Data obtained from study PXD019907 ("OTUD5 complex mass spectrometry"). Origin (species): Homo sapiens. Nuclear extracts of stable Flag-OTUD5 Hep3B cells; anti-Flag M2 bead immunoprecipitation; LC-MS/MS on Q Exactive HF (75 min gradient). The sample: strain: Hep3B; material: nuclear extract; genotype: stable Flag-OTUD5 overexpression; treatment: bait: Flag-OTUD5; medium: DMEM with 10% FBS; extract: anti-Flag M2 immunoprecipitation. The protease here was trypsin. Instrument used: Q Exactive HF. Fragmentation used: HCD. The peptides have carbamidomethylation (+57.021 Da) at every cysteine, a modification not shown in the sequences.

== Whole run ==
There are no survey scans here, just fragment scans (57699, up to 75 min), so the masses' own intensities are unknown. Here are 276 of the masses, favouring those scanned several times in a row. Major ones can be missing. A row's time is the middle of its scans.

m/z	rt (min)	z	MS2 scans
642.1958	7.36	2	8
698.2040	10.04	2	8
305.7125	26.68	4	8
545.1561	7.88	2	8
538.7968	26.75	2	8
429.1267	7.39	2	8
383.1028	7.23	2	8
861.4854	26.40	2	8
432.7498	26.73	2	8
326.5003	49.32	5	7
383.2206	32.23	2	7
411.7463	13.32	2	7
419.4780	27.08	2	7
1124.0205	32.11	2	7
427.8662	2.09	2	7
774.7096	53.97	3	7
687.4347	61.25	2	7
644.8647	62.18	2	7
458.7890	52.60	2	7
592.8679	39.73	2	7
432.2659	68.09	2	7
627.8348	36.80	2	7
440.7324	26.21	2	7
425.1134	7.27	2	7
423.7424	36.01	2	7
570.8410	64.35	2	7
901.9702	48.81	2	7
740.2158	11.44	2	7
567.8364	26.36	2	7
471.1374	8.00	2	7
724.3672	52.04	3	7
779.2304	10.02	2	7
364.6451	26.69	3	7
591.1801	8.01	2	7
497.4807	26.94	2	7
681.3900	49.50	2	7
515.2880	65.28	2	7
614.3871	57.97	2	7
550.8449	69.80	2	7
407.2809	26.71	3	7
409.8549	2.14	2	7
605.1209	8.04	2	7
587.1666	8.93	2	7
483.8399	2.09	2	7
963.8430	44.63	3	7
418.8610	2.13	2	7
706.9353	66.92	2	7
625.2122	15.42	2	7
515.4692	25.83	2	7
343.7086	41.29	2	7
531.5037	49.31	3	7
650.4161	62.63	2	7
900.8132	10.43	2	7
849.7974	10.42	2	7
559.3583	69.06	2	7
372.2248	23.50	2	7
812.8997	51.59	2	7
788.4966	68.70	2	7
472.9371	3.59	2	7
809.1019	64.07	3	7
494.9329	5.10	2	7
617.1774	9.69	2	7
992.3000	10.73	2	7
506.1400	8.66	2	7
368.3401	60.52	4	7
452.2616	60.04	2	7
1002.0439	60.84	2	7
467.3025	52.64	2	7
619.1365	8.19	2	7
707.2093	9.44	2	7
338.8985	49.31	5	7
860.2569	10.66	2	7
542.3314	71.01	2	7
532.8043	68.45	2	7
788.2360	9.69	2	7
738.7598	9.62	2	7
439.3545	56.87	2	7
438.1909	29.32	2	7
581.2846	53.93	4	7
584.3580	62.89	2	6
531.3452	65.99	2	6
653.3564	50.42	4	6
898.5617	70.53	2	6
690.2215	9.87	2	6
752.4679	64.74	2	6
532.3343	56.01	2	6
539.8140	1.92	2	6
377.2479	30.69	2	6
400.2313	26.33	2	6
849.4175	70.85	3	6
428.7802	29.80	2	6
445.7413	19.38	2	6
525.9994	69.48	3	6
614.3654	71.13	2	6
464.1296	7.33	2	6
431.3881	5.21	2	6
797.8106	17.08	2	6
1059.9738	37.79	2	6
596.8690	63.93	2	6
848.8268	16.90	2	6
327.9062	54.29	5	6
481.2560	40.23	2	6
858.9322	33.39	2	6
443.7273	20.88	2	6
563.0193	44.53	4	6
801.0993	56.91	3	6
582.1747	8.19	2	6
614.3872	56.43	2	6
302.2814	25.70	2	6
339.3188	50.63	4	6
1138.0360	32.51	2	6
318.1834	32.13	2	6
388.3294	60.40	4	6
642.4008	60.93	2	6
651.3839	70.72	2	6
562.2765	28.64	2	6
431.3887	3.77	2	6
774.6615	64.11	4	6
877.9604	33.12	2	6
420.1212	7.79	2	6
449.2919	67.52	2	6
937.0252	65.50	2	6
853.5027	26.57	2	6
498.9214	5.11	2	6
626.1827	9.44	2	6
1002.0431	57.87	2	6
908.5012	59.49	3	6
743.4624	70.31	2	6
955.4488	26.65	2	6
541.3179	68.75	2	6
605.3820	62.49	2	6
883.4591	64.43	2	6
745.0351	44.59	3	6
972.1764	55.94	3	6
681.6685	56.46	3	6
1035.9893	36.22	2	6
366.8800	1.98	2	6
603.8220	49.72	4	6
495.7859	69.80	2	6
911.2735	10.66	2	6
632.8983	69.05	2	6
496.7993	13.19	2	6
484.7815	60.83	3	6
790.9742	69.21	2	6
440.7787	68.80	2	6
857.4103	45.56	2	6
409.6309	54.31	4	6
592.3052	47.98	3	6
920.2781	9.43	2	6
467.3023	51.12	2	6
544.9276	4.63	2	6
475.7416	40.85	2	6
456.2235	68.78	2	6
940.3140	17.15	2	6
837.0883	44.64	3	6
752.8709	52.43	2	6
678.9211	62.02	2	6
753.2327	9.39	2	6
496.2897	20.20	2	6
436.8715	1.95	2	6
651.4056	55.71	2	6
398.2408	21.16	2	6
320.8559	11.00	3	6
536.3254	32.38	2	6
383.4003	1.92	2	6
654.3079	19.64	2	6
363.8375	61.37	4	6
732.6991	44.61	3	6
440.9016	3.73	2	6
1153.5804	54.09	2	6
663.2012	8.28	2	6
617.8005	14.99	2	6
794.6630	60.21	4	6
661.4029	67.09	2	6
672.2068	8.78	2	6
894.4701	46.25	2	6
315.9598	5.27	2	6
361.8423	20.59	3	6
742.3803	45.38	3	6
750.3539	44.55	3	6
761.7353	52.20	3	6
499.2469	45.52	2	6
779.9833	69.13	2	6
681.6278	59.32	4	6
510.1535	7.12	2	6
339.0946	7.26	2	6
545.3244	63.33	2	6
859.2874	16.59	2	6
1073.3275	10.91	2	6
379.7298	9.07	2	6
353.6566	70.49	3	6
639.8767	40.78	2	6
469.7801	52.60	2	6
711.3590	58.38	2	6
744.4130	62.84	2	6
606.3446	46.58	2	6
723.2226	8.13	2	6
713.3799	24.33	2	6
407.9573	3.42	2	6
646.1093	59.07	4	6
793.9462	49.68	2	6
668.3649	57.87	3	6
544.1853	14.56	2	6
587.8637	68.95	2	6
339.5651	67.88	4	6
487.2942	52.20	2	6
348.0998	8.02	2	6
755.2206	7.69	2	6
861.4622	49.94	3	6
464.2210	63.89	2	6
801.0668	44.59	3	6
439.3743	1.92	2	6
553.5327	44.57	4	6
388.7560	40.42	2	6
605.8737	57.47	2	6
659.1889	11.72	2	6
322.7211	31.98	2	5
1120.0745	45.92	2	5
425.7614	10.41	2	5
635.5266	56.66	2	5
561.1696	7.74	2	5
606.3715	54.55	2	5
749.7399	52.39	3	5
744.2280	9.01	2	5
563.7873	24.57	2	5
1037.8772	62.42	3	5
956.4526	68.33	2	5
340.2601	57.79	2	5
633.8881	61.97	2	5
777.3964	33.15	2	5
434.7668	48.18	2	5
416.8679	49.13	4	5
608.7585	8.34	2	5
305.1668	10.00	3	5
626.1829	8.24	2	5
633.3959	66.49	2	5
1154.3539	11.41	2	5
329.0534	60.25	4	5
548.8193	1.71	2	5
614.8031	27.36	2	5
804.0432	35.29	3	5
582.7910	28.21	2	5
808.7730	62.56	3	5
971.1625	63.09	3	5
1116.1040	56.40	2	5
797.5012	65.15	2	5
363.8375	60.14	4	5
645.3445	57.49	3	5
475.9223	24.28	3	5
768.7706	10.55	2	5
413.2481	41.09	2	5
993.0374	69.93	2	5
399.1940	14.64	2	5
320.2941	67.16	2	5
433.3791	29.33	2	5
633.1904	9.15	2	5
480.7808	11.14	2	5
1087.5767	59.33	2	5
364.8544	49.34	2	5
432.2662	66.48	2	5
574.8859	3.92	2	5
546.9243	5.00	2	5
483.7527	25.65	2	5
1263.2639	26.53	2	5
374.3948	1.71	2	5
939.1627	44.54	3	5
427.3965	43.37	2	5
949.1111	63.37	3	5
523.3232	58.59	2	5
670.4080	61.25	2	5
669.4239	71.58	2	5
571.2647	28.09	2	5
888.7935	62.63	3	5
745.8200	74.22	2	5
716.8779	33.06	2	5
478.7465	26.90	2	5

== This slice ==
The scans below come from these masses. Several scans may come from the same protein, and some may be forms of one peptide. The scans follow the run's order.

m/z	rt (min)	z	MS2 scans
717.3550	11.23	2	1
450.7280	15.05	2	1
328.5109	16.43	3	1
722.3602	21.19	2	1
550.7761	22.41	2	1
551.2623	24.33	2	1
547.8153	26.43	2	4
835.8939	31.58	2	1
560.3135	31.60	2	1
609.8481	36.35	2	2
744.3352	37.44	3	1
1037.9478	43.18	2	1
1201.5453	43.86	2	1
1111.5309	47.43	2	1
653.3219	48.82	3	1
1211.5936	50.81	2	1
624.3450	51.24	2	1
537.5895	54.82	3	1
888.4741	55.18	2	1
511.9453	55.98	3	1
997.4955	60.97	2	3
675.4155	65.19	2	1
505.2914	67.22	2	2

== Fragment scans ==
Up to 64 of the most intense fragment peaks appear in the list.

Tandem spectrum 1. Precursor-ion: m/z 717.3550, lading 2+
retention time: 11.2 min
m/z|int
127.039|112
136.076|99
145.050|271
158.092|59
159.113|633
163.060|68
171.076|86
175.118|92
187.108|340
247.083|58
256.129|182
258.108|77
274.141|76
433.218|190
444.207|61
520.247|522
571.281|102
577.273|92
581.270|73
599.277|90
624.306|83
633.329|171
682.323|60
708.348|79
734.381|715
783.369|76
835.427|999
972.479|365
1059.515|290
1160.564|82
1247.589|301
Putative IDs: {"SVSTSHTTISGGGSR": "99%"}
Explained peaks:
158.092: y1-NH3
159.113: a2
175.118: y1
187.108: b2
256.129: b3-H2O
274.141: b3
433.218: y5
444.207: b5-H2O
520.247: y6
571.281: a6
581.270: b6-H2O
599.277: b6
624.306: y13^2+
633.329: y7
682.323: b7-H2O
708.348: precursor-H2O^2+
734.381: y8
783.369: b8-H2O
835.427: y9
972.479: y10
1059.515: y11
1160.564: y12
1247.589: y13

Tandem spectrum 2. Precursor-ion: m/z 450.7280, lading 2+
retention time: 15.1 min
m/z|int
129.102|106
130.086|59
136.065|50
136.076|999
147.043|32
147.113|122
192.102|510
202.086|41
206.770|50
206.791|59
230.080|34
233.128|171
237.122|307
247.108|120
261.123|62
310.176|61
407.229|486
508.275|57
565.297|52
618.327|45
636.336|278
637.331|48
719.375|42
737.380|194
Putative IDs: {"YTAGTPYK": "99%"}
Explained peaks:
129.102: y1-H2O
130.086: y1-NH3
136.076: immonium Y
147.113: y1
233.128: int PY-CO
237.122: a2
247.108: b2-H2O
261.123: int PY
310.176: y2
407.229: y3
508.275: y4
565.297: y5
618.327: y6-H2O
636.336: y6
719.375: y7-H2O
737.380: y7

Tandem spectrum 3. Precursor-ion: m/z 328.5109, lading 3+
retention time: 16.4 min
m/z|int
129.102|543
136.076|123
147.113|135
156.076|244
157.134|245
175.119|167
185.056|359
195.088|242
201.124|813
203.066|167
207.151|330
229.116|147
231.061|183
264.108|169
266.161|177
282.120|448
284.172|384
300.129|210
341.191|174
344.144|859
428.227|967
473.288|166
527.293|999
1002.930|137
Putative IDs: {"IDDIVSGHK": "99%"}
Explained peaks:
129.102: y1-H2O
147.113: y1
195.088: int GH
201.124: a2
203.066: int DD-CO
229.116: b2
231.061: int DD
264.108: int SGH-H2O
266.161: y2-H2O
282.120: int SGH
284.172: y2
341.191: y3
344.144: b3
428.227: y4
527.293: y5

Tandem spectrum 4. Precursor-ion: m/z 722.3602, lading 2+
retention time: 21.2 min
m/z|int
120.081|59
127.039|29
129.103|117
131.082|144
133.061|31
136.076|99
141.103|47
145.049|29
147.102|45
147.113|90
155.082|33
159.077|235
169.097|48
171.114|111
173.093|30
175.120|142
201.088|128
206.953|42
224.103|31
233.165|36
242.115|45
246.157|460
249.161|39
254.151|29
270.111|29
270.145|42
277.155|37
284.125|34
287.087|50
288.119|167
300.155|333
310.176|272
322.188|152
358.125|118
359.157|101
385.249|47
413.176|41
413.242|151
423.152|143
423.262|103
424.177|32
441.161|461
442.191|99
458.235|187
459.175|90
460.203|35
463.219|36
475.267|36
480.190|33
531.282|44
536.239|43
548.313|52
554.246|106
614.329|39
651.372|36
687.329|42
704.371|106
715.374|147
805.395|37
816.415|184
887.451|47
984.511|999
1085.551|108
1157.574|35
Putative IDs: {"SAEATPATTGVPDAR": "99%"}
Explained peaks:
131.082: a2
141.103: int PA-CO
155.082: int AT-H2O
159.077: b2
169.097: int PA
173.093: int AT
175.120: y1
201.088: int AE
246.157: y2
254.151: int GVP
270.111: b3-H2O
270.145: int ATP
284.125: int PDA
288.119: b3
359.157: b4
442.191: b5-H2O
458.235: y4
460.203: b5
614.329: y6
715.374: y7
816.415: y8
887.451: y9
984.511: y10
1085.551: y11

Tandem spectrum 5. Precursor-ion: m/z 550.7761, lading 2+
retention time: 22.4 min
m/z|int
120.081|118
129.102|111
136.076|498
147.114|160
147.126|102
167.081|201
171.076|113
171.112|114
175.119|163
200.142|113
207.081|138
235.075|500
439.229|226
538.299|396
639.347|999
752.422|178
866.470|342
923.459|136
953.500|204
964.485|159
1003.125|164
Putative IDs: {"M[+15.9949]SNITVTYR": "99%"}
Explained peaks:
136.076: immonium Y
171.076: b2-CH4SO
175.119: y1
207.081: a2
235.075: b2
439.229: y3
538.299: y4
639.347: y5
752.422: y6
866.470: y7
953.500: y8

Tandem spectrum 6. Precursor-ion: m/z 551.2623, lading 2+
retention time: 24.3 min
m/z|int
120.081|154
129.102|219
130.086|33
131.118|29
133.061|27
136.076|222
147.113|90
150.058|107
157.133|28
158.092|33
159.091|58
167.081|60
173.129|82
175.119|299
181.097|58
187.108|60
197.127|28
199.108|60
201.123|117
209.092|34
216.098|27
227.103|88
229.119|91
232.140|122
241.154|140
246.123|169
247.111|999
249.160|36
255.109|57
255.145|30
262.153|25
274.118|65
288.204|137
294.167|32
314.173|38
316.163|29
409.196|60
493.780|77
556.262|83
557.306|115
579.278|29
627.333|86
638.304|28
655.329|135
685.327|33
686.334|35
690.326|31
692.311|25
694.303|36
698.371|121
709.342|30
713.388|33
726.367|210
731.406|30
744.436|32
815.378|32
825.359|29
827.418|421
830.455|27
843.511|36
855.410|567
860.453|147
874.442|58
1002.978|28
Putative IDs: {"HRDFVAEPM": "99%"}
Explained peaks:
120.081: immonium F
150.058: y1
247.111: y2
294.167: b2
409.196: b3
556.262: b4
627.333: a5
638.304: b5-NH3
655.329: b5
698.371: a6
709.342: b6-NH3
726.367: b6
827.418: a7
855.410: b7

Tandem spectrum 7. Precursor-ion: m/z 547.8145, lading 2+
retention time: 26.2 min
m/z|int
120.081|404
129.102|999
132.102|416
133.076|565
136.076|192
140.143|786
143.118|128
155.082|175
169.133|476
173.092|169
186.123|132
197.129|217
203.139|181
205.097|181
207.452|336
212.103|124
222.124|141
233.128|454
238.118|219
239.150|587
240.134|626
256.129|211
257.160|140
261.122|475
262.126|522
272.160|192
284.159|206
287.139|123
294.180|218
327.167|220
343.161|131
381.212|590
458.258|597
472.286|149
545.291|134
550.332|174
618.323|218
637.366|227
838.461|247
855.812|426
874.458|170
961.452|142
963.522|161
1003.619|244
Putative IDs: {"KQPPVSPGTAL": "99%"}
Explained peaks:
132.102: y1
203.139: y2
238.118: int PGT-H2O
239.150: b2-H2O
240.134: b2-NH3
256.129: int PGT
257.160: b2
284.159: int PVS
294.180: int PPV
327.167: int PGTA
343.161: int SPGT
381.212: int PPVS
458.258: y5
545.291: y6
550.332: b5
637.366: b6
838.461: y9
963.522: b10

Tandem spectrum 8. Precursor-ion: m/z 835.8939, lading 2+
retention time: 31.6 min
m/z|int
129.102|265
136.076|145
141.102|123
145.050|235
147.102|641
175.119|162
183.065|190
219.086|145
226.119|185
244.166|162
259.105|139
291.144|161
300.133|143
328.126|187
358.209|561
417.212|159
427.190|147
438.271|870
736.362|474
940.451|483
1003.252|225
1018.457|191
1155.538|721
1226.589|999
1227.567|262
Putative IDs: {"SGGGSVASQGFGFSSPNK": "90%"}
Explained peaks:
129.102: y1-H2O
259.105: b4
328.126: b5-H2O
358.209: y3
427.190: b6-H2O
736.362: y7
940.451: y9
1155.538: y11
1226.589: y12

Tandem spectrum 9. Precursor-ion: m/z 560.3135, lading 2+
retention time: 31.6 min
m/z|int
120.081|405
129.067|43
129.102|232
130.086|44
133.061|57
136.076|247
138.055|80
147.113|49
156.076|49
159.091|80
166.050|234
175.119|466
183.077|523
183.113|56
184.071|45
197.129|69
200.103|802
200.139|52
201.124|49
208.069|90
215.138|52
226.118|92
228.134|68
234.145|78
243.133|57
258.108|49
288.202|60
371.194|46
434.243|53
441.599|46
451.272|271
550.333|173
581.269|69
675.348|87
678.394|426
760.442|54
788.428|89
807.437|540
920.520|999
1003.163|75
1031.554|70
Putative IDs: {"AQLEQVYIR": "99%"}
Explained peaks:
136.076: immonium Y
175.119: y1
183.077: b2-NH3
200.103: b2
200.139: int QV-CO
215.138: int LE-CO
228.134: int QV
243.133: int LE
258.108: int EQ
288.202: y2
371.194: int QLE
434.243: y3-NH3
550.333: y4
678.394: y5
807.437: y6
920.520: y7
1031.554: y8-NH3

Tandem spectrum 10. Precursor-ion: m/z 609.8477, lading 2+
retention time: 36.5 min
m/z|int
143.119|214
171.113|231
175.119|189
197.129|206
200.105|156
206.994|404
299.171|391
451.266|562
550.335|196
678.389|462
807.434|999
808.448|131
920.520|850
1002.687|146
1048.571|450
Relative to scan 9, the neutral mass is about 99.07 Da heavier. Recurring here: that scan's y1, y4, y5, y6 and y7. Shifted by that mass: that scan's b2 to 299.171 (b3 here).
Putative IDs: {"VAQLEQVYIR": "99%"}
Explained peaks:
143.119: a2
171.113: b2
175.119: y1
200.105: int AQ
299.171: b3
451.266: y3
550.335: y4
678.389: y5
807.434: y6
920.520: y7
1048.571: y8

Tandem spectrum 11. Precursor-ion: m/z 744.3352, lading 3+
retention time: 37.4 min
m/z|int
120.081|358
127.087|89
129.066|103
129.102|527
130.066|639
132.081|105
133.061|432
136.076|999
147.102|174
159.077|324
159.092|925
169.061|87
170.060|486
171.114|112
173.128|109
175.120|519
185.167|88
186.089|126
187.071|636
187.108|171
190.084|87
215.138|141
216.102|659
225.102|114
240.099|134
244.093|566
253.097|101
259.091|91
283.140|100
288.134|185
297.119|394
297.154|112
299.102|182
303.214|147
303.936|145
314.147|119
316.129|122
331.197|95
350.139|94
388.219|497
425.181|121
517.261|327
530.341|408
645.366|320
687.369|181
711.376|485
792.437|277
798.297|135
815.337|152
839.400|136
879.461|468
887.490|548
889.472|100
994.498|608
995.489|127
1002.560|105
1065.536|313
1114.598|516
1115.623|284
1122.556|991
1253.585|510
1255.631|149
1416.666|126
Putative IDs: {"WEQGQADYMGADSFDNIKR": "99%"}
Explained peaks:
120.081: immonium F
129.066: int GA
136.076: immonium Y
159.077: int AD-CO
159.092: immonium W
175.120: y1
186.089: int QG
187.071: int AD
244.093: int GAD
288.134: a2
303.214: y2
314.147: int QGQ
316.129: b2
530.341: y4
645.366: y5
792.437: y6
798.297: b7-NH3
815.337: b7
879.461: y7
994.498: y8
1065.536: y9
1122.556: y10
1253.585: y11
1416.666: y12

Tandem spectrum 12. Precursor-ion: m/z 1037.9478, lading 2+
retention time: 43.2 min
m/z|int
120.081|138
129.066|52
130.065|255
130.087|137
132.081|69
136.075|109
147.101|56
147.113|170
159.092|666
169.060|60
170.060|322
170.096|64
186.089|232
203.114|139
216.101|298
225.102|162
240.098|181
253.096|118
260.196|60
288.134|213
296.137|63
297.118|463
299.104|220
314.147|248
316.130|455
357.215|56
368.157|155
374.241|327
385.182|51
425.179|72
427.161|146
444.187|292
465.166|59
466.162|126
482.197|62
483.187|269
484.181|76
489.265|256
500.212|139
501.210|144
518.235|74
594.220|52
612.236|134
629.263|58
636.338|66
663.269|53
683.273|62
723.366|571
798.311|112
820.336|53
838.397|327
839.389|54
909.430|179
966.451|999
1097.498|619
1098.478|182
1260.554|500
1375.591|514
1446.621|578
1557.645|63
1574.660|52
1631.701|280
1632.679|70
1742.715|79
Compared with scan 11, the neutral mass is about 156.10 Da lighter. The peaks in common include that scan's b2. Shifted by that mass: that scan's y2 to 147.113 (y1 here), y4 to 374.241 (y3 here), y5 to 489.265 (y4 here), y6 to 636.338 (y5 here), y7 to 723.366 (y6 here).
Putative IDs: {"WEQGQADYMGADSFDNIK": "99%"}
Explained peaks:
120.081: immonium F
129.066: int GA
130.087: y1-NH3
136.075: immonium Y
147.113: y1
159.092: immonium W
186.089: int QG
260.196: y2
288.134: a2
314.147: int QGQ
316.130: b2
357.215: y3-NH3
374.241: y3
385.182: int QGQA
427.161: b3-NH3
444.187: b3
484.181: b4-NH3
489.265: y4
501.210: b4
612.236: b5-NH3
629.263: b5
636.338: y5
683.273: b6-NH3
723.366: y6
798.311: b7-NH3
838.397: y7
909.430: y8
966.451: y9
1097.498: y10
1260.554: y11
1375.591: y12
1446.621: y13
1557.645: y14-NH3
1574.660: y14
1631.701: y15
1742.715: y16-NH3

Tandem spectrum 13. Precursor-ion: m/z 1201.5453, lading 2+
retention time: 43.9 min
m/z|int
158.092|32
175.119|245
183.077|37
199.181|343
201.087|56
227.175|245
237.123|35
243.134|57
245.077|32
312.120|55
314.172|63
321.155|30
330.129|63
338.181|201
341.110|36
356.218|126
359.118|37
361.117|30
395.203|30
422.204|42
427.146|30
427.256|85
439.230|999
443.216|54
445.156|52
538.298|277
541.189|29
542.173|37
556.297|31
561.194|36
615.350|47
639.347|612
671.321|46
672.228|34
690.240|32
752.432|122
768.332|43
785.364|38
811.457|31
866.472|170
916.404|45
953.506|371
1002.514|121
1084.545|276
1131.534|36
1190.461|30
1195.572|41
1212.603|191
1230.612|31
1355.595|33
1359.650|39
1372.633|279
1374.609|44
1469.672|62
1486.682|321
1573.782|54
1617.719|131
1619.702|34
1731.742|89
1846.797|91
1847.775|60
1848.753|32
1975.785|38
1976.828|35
Relative to scan 5, the neutral mass is about 1301.54 Da heavier. Shared peaks include that scan's y1, y3, y4, y5, y6, y7 and y8.
Putative IDs: {"LIEAEDNMNCQMSNITVTYR": "99%"}
Explained peaks:
158.092: y1-NH3
175.119: y1
183.077: int EA-H2O
199.181: a2
201.087: int EA
227.175: b2
243.134: int IE
245.077: int ED
312.120: int EAE-H2O
314.172: int IEA
321.155: y2-NH3
330.129: int EAE
338.181: y2
341.110: int EDN-H2O
356.218: b3
359.118: int EDN
361.117: int DNM
422.204: y3-NH3
427.256: b4
439.230: y3
443.216: int IEAE
445.156: int EAED
538.298: y4
556.297: b5
639.347: y5
671.321: b6
752.432: y6
768.332: b7-NH3
785.364: b7
866.472: y7
916.404: b8
953.506: y8
1084.545: y9
1195.572: y10-NH3
1212.603: y10
1355.595: y11-NH3
1372.633: y11
1486.682: y12
1617.719: y13
1846.797: y15
1847.775: b16-NH3

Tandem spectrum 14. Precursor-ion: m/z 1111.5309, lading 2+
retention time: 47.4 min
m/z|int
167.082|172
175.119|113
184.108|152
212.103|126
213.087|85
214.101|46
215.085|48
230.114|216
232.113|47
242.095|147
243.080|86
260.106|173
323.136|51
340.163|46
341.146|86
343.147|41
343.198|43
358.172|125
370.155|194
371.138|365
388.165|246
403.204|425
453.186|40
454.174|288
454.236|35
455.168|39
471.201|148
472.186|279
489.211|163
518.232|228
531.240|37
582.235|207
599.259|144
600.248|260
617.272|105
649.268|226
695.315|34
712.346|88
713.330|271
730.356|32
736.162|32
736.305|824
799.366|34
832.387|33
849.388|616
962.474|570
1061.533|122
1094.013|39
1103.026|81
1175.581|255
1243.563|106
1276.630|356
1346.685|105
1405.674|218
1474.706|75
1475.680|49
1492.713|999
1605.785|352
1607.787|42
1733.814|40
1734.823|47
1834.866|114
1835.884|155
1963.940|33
Putative IDs: {"QMQTQISETNVILSMDNNR": "99%"}
Explained peaks:
175.119: y1
212.103: int QT-H2O
230.114: int QT
232.113: a2
242.095: b2-H2O
243.080: b2-NH3
260.106: b2
340.163: int QTQ-H2O
343.198: int TQI
358.172: int QTQ
370.155: b3-H2O
371.138: b3-NH3
388.165: b3
403.204: y3
471.201: b4-H2O
472.186: b4-NH3
489.211: b4
518.232: y4
599.259: b5-H2O
600.248: b5-NH3
617.272: b5
649.268: y5
712.346: b6-H2O
713.330: b6-NH3
730.356: b6
736.305: y6
849.388: y7
962.474: y8
1061.533: y9
1103.026: precursor-NH3^2+
1175.581: y10
1243.563: b11-NH3
1276.630: y11
1405.674: y12
1474.706: y13-H2O
1475.680: y13-NH3
1492.713: y13
1605.785: y14

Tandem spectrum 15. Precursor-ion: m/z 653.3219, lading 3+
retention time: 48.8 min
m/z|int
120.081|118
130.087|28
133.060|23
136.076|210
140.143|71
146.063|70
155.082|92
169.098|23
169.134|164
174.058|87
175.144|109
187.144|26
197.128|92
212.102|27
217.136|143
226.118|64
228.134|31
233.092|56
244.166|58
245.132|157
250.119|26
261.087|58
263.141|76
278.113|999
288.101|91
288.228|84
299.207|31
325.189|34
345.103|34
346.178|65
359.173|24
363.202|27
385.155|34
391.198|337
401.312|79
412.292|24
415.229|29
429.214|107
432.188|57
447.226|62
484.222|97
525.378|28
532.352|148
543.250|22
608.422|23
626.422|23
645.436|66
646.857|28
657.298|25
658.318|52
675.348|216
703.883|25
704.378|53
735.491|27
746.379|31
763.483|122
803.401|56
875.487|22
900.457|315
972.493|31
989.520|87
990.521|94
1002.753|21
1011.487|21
Putative IDs: {"[+42.0106]-MNPVYSPVQPGAPYGNPK": "99%"}
Explained peaks:
130.087: y1-NH3
136.076: immonium Y
146.063: a1
174.058: b1
226.118: int PGA
244.166: y2
288.101: b2
325.189: int PVQ
385.155: b3
415.229: y4
432.188: int PYGN
447.226: int PVYS
484.222: b4
658.318: y6-NH3
675.348: y6
746.379: y7
803.401: y8
900.457: y9
1011.487: y10-NH3

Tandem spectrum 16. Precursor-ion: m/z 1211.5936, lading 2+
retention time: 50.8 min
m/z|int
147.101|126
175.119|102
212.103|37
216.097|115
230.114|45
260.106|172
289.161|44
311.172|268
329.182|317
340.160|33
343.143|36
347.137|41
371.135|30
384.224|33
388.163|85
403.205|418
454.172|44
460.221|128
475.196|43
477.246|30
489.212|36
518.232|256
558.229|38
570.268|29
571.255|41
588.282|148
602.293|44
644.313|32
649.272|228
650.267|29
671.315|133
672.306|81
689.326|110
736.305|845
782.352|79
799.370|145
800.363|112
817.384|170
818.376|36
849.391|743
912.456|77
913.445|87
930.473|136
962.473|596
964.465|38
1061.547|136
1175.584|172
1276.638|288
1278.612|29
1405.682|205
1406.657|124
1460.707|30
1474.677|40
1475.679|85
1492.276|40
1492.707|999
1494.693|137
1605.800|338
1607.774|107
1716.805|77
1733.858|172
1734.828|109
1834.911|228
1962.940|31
Relative to scan 14, the neutral mass is about 200.13 Da heavier. Recurring here: scan 14's y7, y8, y9, y10, y11, y12, y13 and y14. Shifted by that mass: that scan's b2 to 460.221 (b4 here), b3 to 588.282 (b5 here), b4 to 689.326 (b6 here), b5 to 817.384 (b7 here), b6 to 930.473 (b8 here).
Putative IDs: {"LSQMQTQISETNVILSMDNNR": "99%"}
Explained peaks:
175.119: y1
212.103: int QT-H2O
216.097: int SQ
230.114: int QT
260.106: int QM
289.161: y2
311.172: b3-H2O
329.182: b3
347.137: int SQM
388.163: int QMQ
403.205: y3
460.221: b4
475.196: int SQMQ
489.212: int QMQT
518.232: y4
570.268: b5-H2O
571.255: b5-NH3
588.282: b5
649.272: y5
671.315: b6-H2O
672.306: b6-NH3
689.326: b6
736.305: y6
799.370: b7-H2O
800.363: b7-NH3
817.384: b7
849.391: y7
912.456: b8-H2O
913.445: b8-NH3
930.473: b8
962.473: y8
1061.547: y9
1175.584: y10
1276.638: y11
1405.682: y12
1460.707: b13
1474.677: y13-H2O
1475.679: y13-NH3
1492.707: y13
1605.800: y14
1716.805: y15-NH3
1733.858: y15
1834.911: y16
1962.940: y17

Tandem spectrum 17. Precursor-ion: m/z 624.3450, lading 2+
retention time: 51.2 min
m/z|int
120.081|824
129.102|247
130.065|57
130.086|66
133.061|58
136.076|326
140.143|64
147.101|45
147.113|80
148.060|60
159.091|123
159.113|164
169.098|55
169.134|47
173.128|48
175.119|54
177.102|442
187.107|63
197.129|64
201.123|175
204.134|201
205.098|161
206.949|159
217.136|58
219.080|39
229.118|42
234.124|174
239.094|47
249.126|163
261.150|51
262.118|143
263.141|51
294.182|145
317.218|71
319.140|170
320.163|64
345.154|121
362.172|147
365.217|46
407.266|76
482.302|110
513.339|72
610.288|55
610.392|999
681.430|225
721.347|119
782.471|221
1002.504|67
Putative IDs: {"GFNFTAPPVLGK": "99%"}
Explained peaks:
120.081: immonium F
129.102: y1-H2O
130.086: y1-NH3
147.113: y1
169.098: int AP
169.134: int PV-CO
177.102: a2
187.107: y2-NH3
197.129: int PV
204.134: y2
205.098: b2
234.124: int FN-CO
262.118: int FN
294.182: int PPV
317.218: y3
319.140: b3
365.217: int APPV
407.266: int PPVL
513.339: y5
610.392: y6
681.430: y7
782.471: y8

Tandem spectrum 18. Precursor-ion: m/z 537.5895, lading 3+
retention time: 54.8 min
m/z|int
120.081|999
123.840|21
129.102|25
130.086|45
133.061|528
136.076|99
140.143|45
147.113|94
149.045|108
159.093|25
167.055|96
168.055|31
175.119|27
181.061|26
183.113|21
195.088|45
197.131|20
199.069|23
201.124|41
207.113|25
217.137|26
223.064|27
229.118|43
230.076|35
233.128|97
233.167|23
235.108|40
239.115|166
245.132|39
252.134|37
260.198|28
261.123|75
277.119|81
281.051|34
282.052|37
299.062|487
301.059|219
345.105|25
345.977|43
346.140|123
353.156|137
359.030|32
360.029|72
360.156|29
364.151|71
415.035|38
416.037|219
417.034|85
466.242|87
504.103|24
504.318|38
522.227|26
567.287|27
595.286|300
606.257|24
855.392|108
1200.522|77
Putative IDs: {"THNLEPYFESFIN": "99%"}
Explained peaks:
120.081: immonium F
133.061: y1
136.076: immonium Y
207.113: int SF-CO
229.118: y2-NH3
233.128: int PY-CO
235.108: int SF
239.115: b2
261.123: int PY
277.119: int FE
346.140: int FES-H2O
353.156: b3
364.151: int FES
466.242: b4
567.287: a5
595.286: b5
855.392: b7
1200.522: b10-H2O

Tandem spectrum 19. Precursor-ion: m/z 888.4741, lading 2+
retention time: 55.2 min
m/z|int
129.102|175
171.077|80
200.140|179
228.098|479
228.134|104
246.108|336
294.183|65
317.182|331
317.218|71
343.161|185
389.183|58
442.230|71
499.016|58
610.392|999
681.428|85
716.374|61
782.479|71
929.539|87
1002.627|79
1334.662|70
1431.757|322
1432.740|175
Relative to scan 17, this peptide measures about 528.26 Da heavier. Recurring here: that scan's y3, y6, y7 and y8.
Putative IDs: {"TSGVPSGFNFTAPPVLGK": "90%"}
Explained peaks:
129.102: y1-H2O
171.077: b2-H2O
228.098: b3-H2O
246.108: b3
294.183: int PPV
317.218: y3
389.183: int PSGF
442.230: b5
610.392: y6
681.428: y7
716.374: y14^2+
782.479: y8
929.539: y9
1431.757: y14

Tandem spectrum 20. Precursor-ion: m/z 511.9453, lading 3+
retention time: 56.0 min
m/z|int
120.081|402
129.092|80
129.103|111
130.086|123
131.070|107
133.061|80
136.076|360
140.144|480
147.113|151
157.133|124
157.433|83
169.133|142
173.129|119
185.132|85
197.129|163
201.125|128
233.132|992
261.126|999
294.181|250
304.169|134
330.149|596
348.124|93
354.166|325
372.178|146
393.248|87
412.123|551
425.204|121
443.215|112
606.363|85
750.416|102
Putative IDs: {"EELALLDGSNVVFK": "99%"}
Explained peaks:
120.081: immonium F
129.103: y1-H2O
130.086: y1-NH3
147.113: y1
197.129: y3^2+
294.181: y2
354.166: b3-H2O
372.178: b3
393.248: y3
425.204: b4-H2O
443.215: b4
606.363: y5
750.416: y7

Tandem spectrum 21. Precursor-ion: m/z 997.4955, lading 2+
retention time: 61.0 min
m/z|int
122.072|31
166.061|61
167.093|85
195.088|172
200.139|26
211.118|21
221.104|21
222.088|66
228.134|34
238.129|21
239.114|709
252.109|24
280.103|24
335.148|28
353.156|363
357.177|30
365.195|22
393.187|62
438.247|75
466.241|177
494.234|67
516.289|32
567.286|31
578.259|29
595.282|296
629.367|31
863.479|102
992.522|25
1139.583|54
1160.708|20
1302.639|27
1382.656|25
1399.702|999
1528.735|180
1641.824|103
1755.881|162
Against scan 18, the neutral mass is about 383.23 Da heavier. Shared peaks include that scan's b2, b3, b4 and b5. Moved by the same mass: scan 18's y1 to 516.289 (y4 here).
Putative IDs: {"THNLEPYFESFINNLR": "99%"}
Explained peaks:
200.139: int NL-CO
211.118: a2
221.104: b2-H2O
228.134: int NL
239.114: b2
252.109: int HN
335.148: b3-H2O
353.156: b3
357.177: int NLE
365.195: int HNL
438.247: a4
466.241: b4
494.234: int HNLE
516.289: y4
567.286: a5
578.259: b5-NH3
595.282: b5
629.367: y5
863.479: y7
992.522: y8
1139.583: y9
1302.639: y10
1382.656: y11-NH3
1399.702: y11
1528.735: y12
1641.824: y13
1755.881: y14

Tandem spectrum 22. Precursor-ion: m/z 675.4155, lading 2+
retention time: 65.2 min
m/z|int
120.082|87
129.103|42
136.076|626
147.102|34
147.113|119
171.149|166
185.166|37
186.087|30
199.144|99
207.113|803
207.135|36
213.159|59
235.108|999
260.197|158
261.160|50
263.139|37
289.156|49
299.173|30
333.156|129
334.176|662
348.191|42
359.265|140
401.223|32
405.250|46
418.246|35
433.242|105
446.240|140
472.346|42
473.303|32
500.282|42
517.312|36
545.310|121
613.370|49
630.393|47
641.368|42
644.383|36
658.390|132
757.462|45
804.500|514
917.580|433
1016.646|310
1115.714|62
Putative IDs: {"AYVVLGQFLVLK": "99%"}
Explained peaks:
120.082: immonium F
129.103: y1-H2O
136.076: immonium Y
147.113: y1
171.149: int VV-CO
185.166: int VL-CO
186.087: int GQ
199.144: int VV
207.113: a2
213.159: int VL
235.108: b2
260.197: y2
261.160: int FL
263.139: int YV
299.173: int LGQ
333.156: int GQF
334.176: b3
359.265: y3
405.250: a4
433.242: b4
446.240: int LGQF
472.346: y4
804.500: y7
917.580: y8
1016.646: y9
1115.714: y10

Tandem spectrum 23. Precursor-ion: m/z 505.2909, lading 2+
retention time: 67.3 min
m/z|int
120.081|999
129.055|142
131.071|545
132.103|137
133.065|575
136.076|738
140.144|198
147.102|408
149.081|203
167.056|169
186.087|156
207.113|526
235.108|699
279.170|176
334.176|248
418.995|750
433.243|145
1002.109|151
Against scan 22, this peptide measures about 340.25 Da lighter. Shared peaks include scan 22's b2, b3 and b4. Shifted by that mass: that scan's y4 to 132.103 (y1 here).
Putative IDs: {"AYVVLGQFL": "99%"}
Explained peaks:
120.081: immonium F
132.103: y1
136.076: immonium Y
186.087: int GQ
207.113: a2
235.108: b2
279.170: y2
334.176: b3
433.243: b4

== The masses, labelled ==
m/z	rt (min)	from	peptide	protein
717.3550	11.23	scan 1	SVSTSHTTISGGGSR	KRT1 (or a close relative), a contaminant
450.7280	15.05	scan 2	YTAGTPYK	FAM168A
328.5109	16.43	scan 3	IDDIVSGHK	CCT3
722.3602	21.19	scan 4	SAEATPATTGVPDAR	NUP214
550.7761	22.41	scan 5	M[+15.9949]SNITVTYR	SNRPD3
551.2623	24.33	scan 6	HRDFVAEPM	BANF1
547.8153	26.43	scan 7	KQPPVSPGTAL	HMGA1
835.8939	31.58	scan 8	SGGGSVASQGFGFSSPNK	NUP214
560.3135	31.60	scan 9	AQLEQVYIR	SNRPD3
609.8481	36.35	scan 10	VAQLEQVYIR	SNRPD3
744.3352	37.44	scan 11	WEQGQADYMGADSFDNIKR	GYG1
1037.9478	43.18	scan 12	WEQGQADYMGADSFDNIK	GYG1
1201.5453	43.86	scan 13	LIEAEDNMNCQMSNITVTYR	SNRPD3
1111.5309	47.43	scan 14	QMQTQISETNVILSMDNNR	KRT1 (or a close relative), a contaminant
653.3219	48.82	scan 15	[+42.0106]-MNPVYSPVQPGAPYGNPK	FAM168A
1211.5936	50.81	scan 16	LSQMQTQISETNVILSMDNNR	KRT1 (or a close relative), a contaminant
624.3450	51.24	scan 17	GFNFTAPPVLGK	NUP214
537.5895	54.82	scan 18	THNLEPYFESFIN	KRT1 (or a close relative), a contaminant
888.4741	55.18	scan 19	TSGVPSGFNFTAPPVLGK	NUP214
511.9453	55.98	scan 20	EELALLDGSNVVFK	PFDN6
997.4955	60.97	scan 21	THNLEPYFESFINNLR	KRT1 (or a close relative), a contaminant
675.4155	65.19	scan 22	AYVVLGQFLVLK	BANF1
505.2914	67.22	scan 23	AYVVLGQFL	BANF1

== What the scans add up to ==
- Scans 1, 14, 16, 18 and 21: 5 peptides of Keratin, type II cytoskeletal 1 (KRT1, P04264), a common contaminant. These scans cover residues 224-239, 323-343 and 504-518 of its 644 residues.
- Scans 2 and 15: 2 peptides of Protein FAM168A (FAM168A, Q92567). These scans cover residues 1-18 and 103-110 of its 244 residues.
- Scans 4, 8, 17 and 19: 4 peptides of Nuclear pore complex protein Nup214 (NUP214, P35658). These scans cover residues 1365-1382, 1564-1578 and 1949-1966 of its 2090 residues.
- Scans 5, 9, 10 and 13: 4 peptides of Small nuclear ribonucleoprotein Sm D3 (SNRPD3, P62318). These scans cover residues 32-51 and 55-64 of its 126 residues.
- Scans 6, 22 and 23: 3 peptides of Barrier-to-autointegration factor (BANF1, O75531). These scans cover residues 7-15 and 42-53 of its 89 residues.
- Scans 11 and 12: 2 peptides of Glycogenin-1 (GYG1, P46976). These scans cover residues 325-343 of its 350 residues.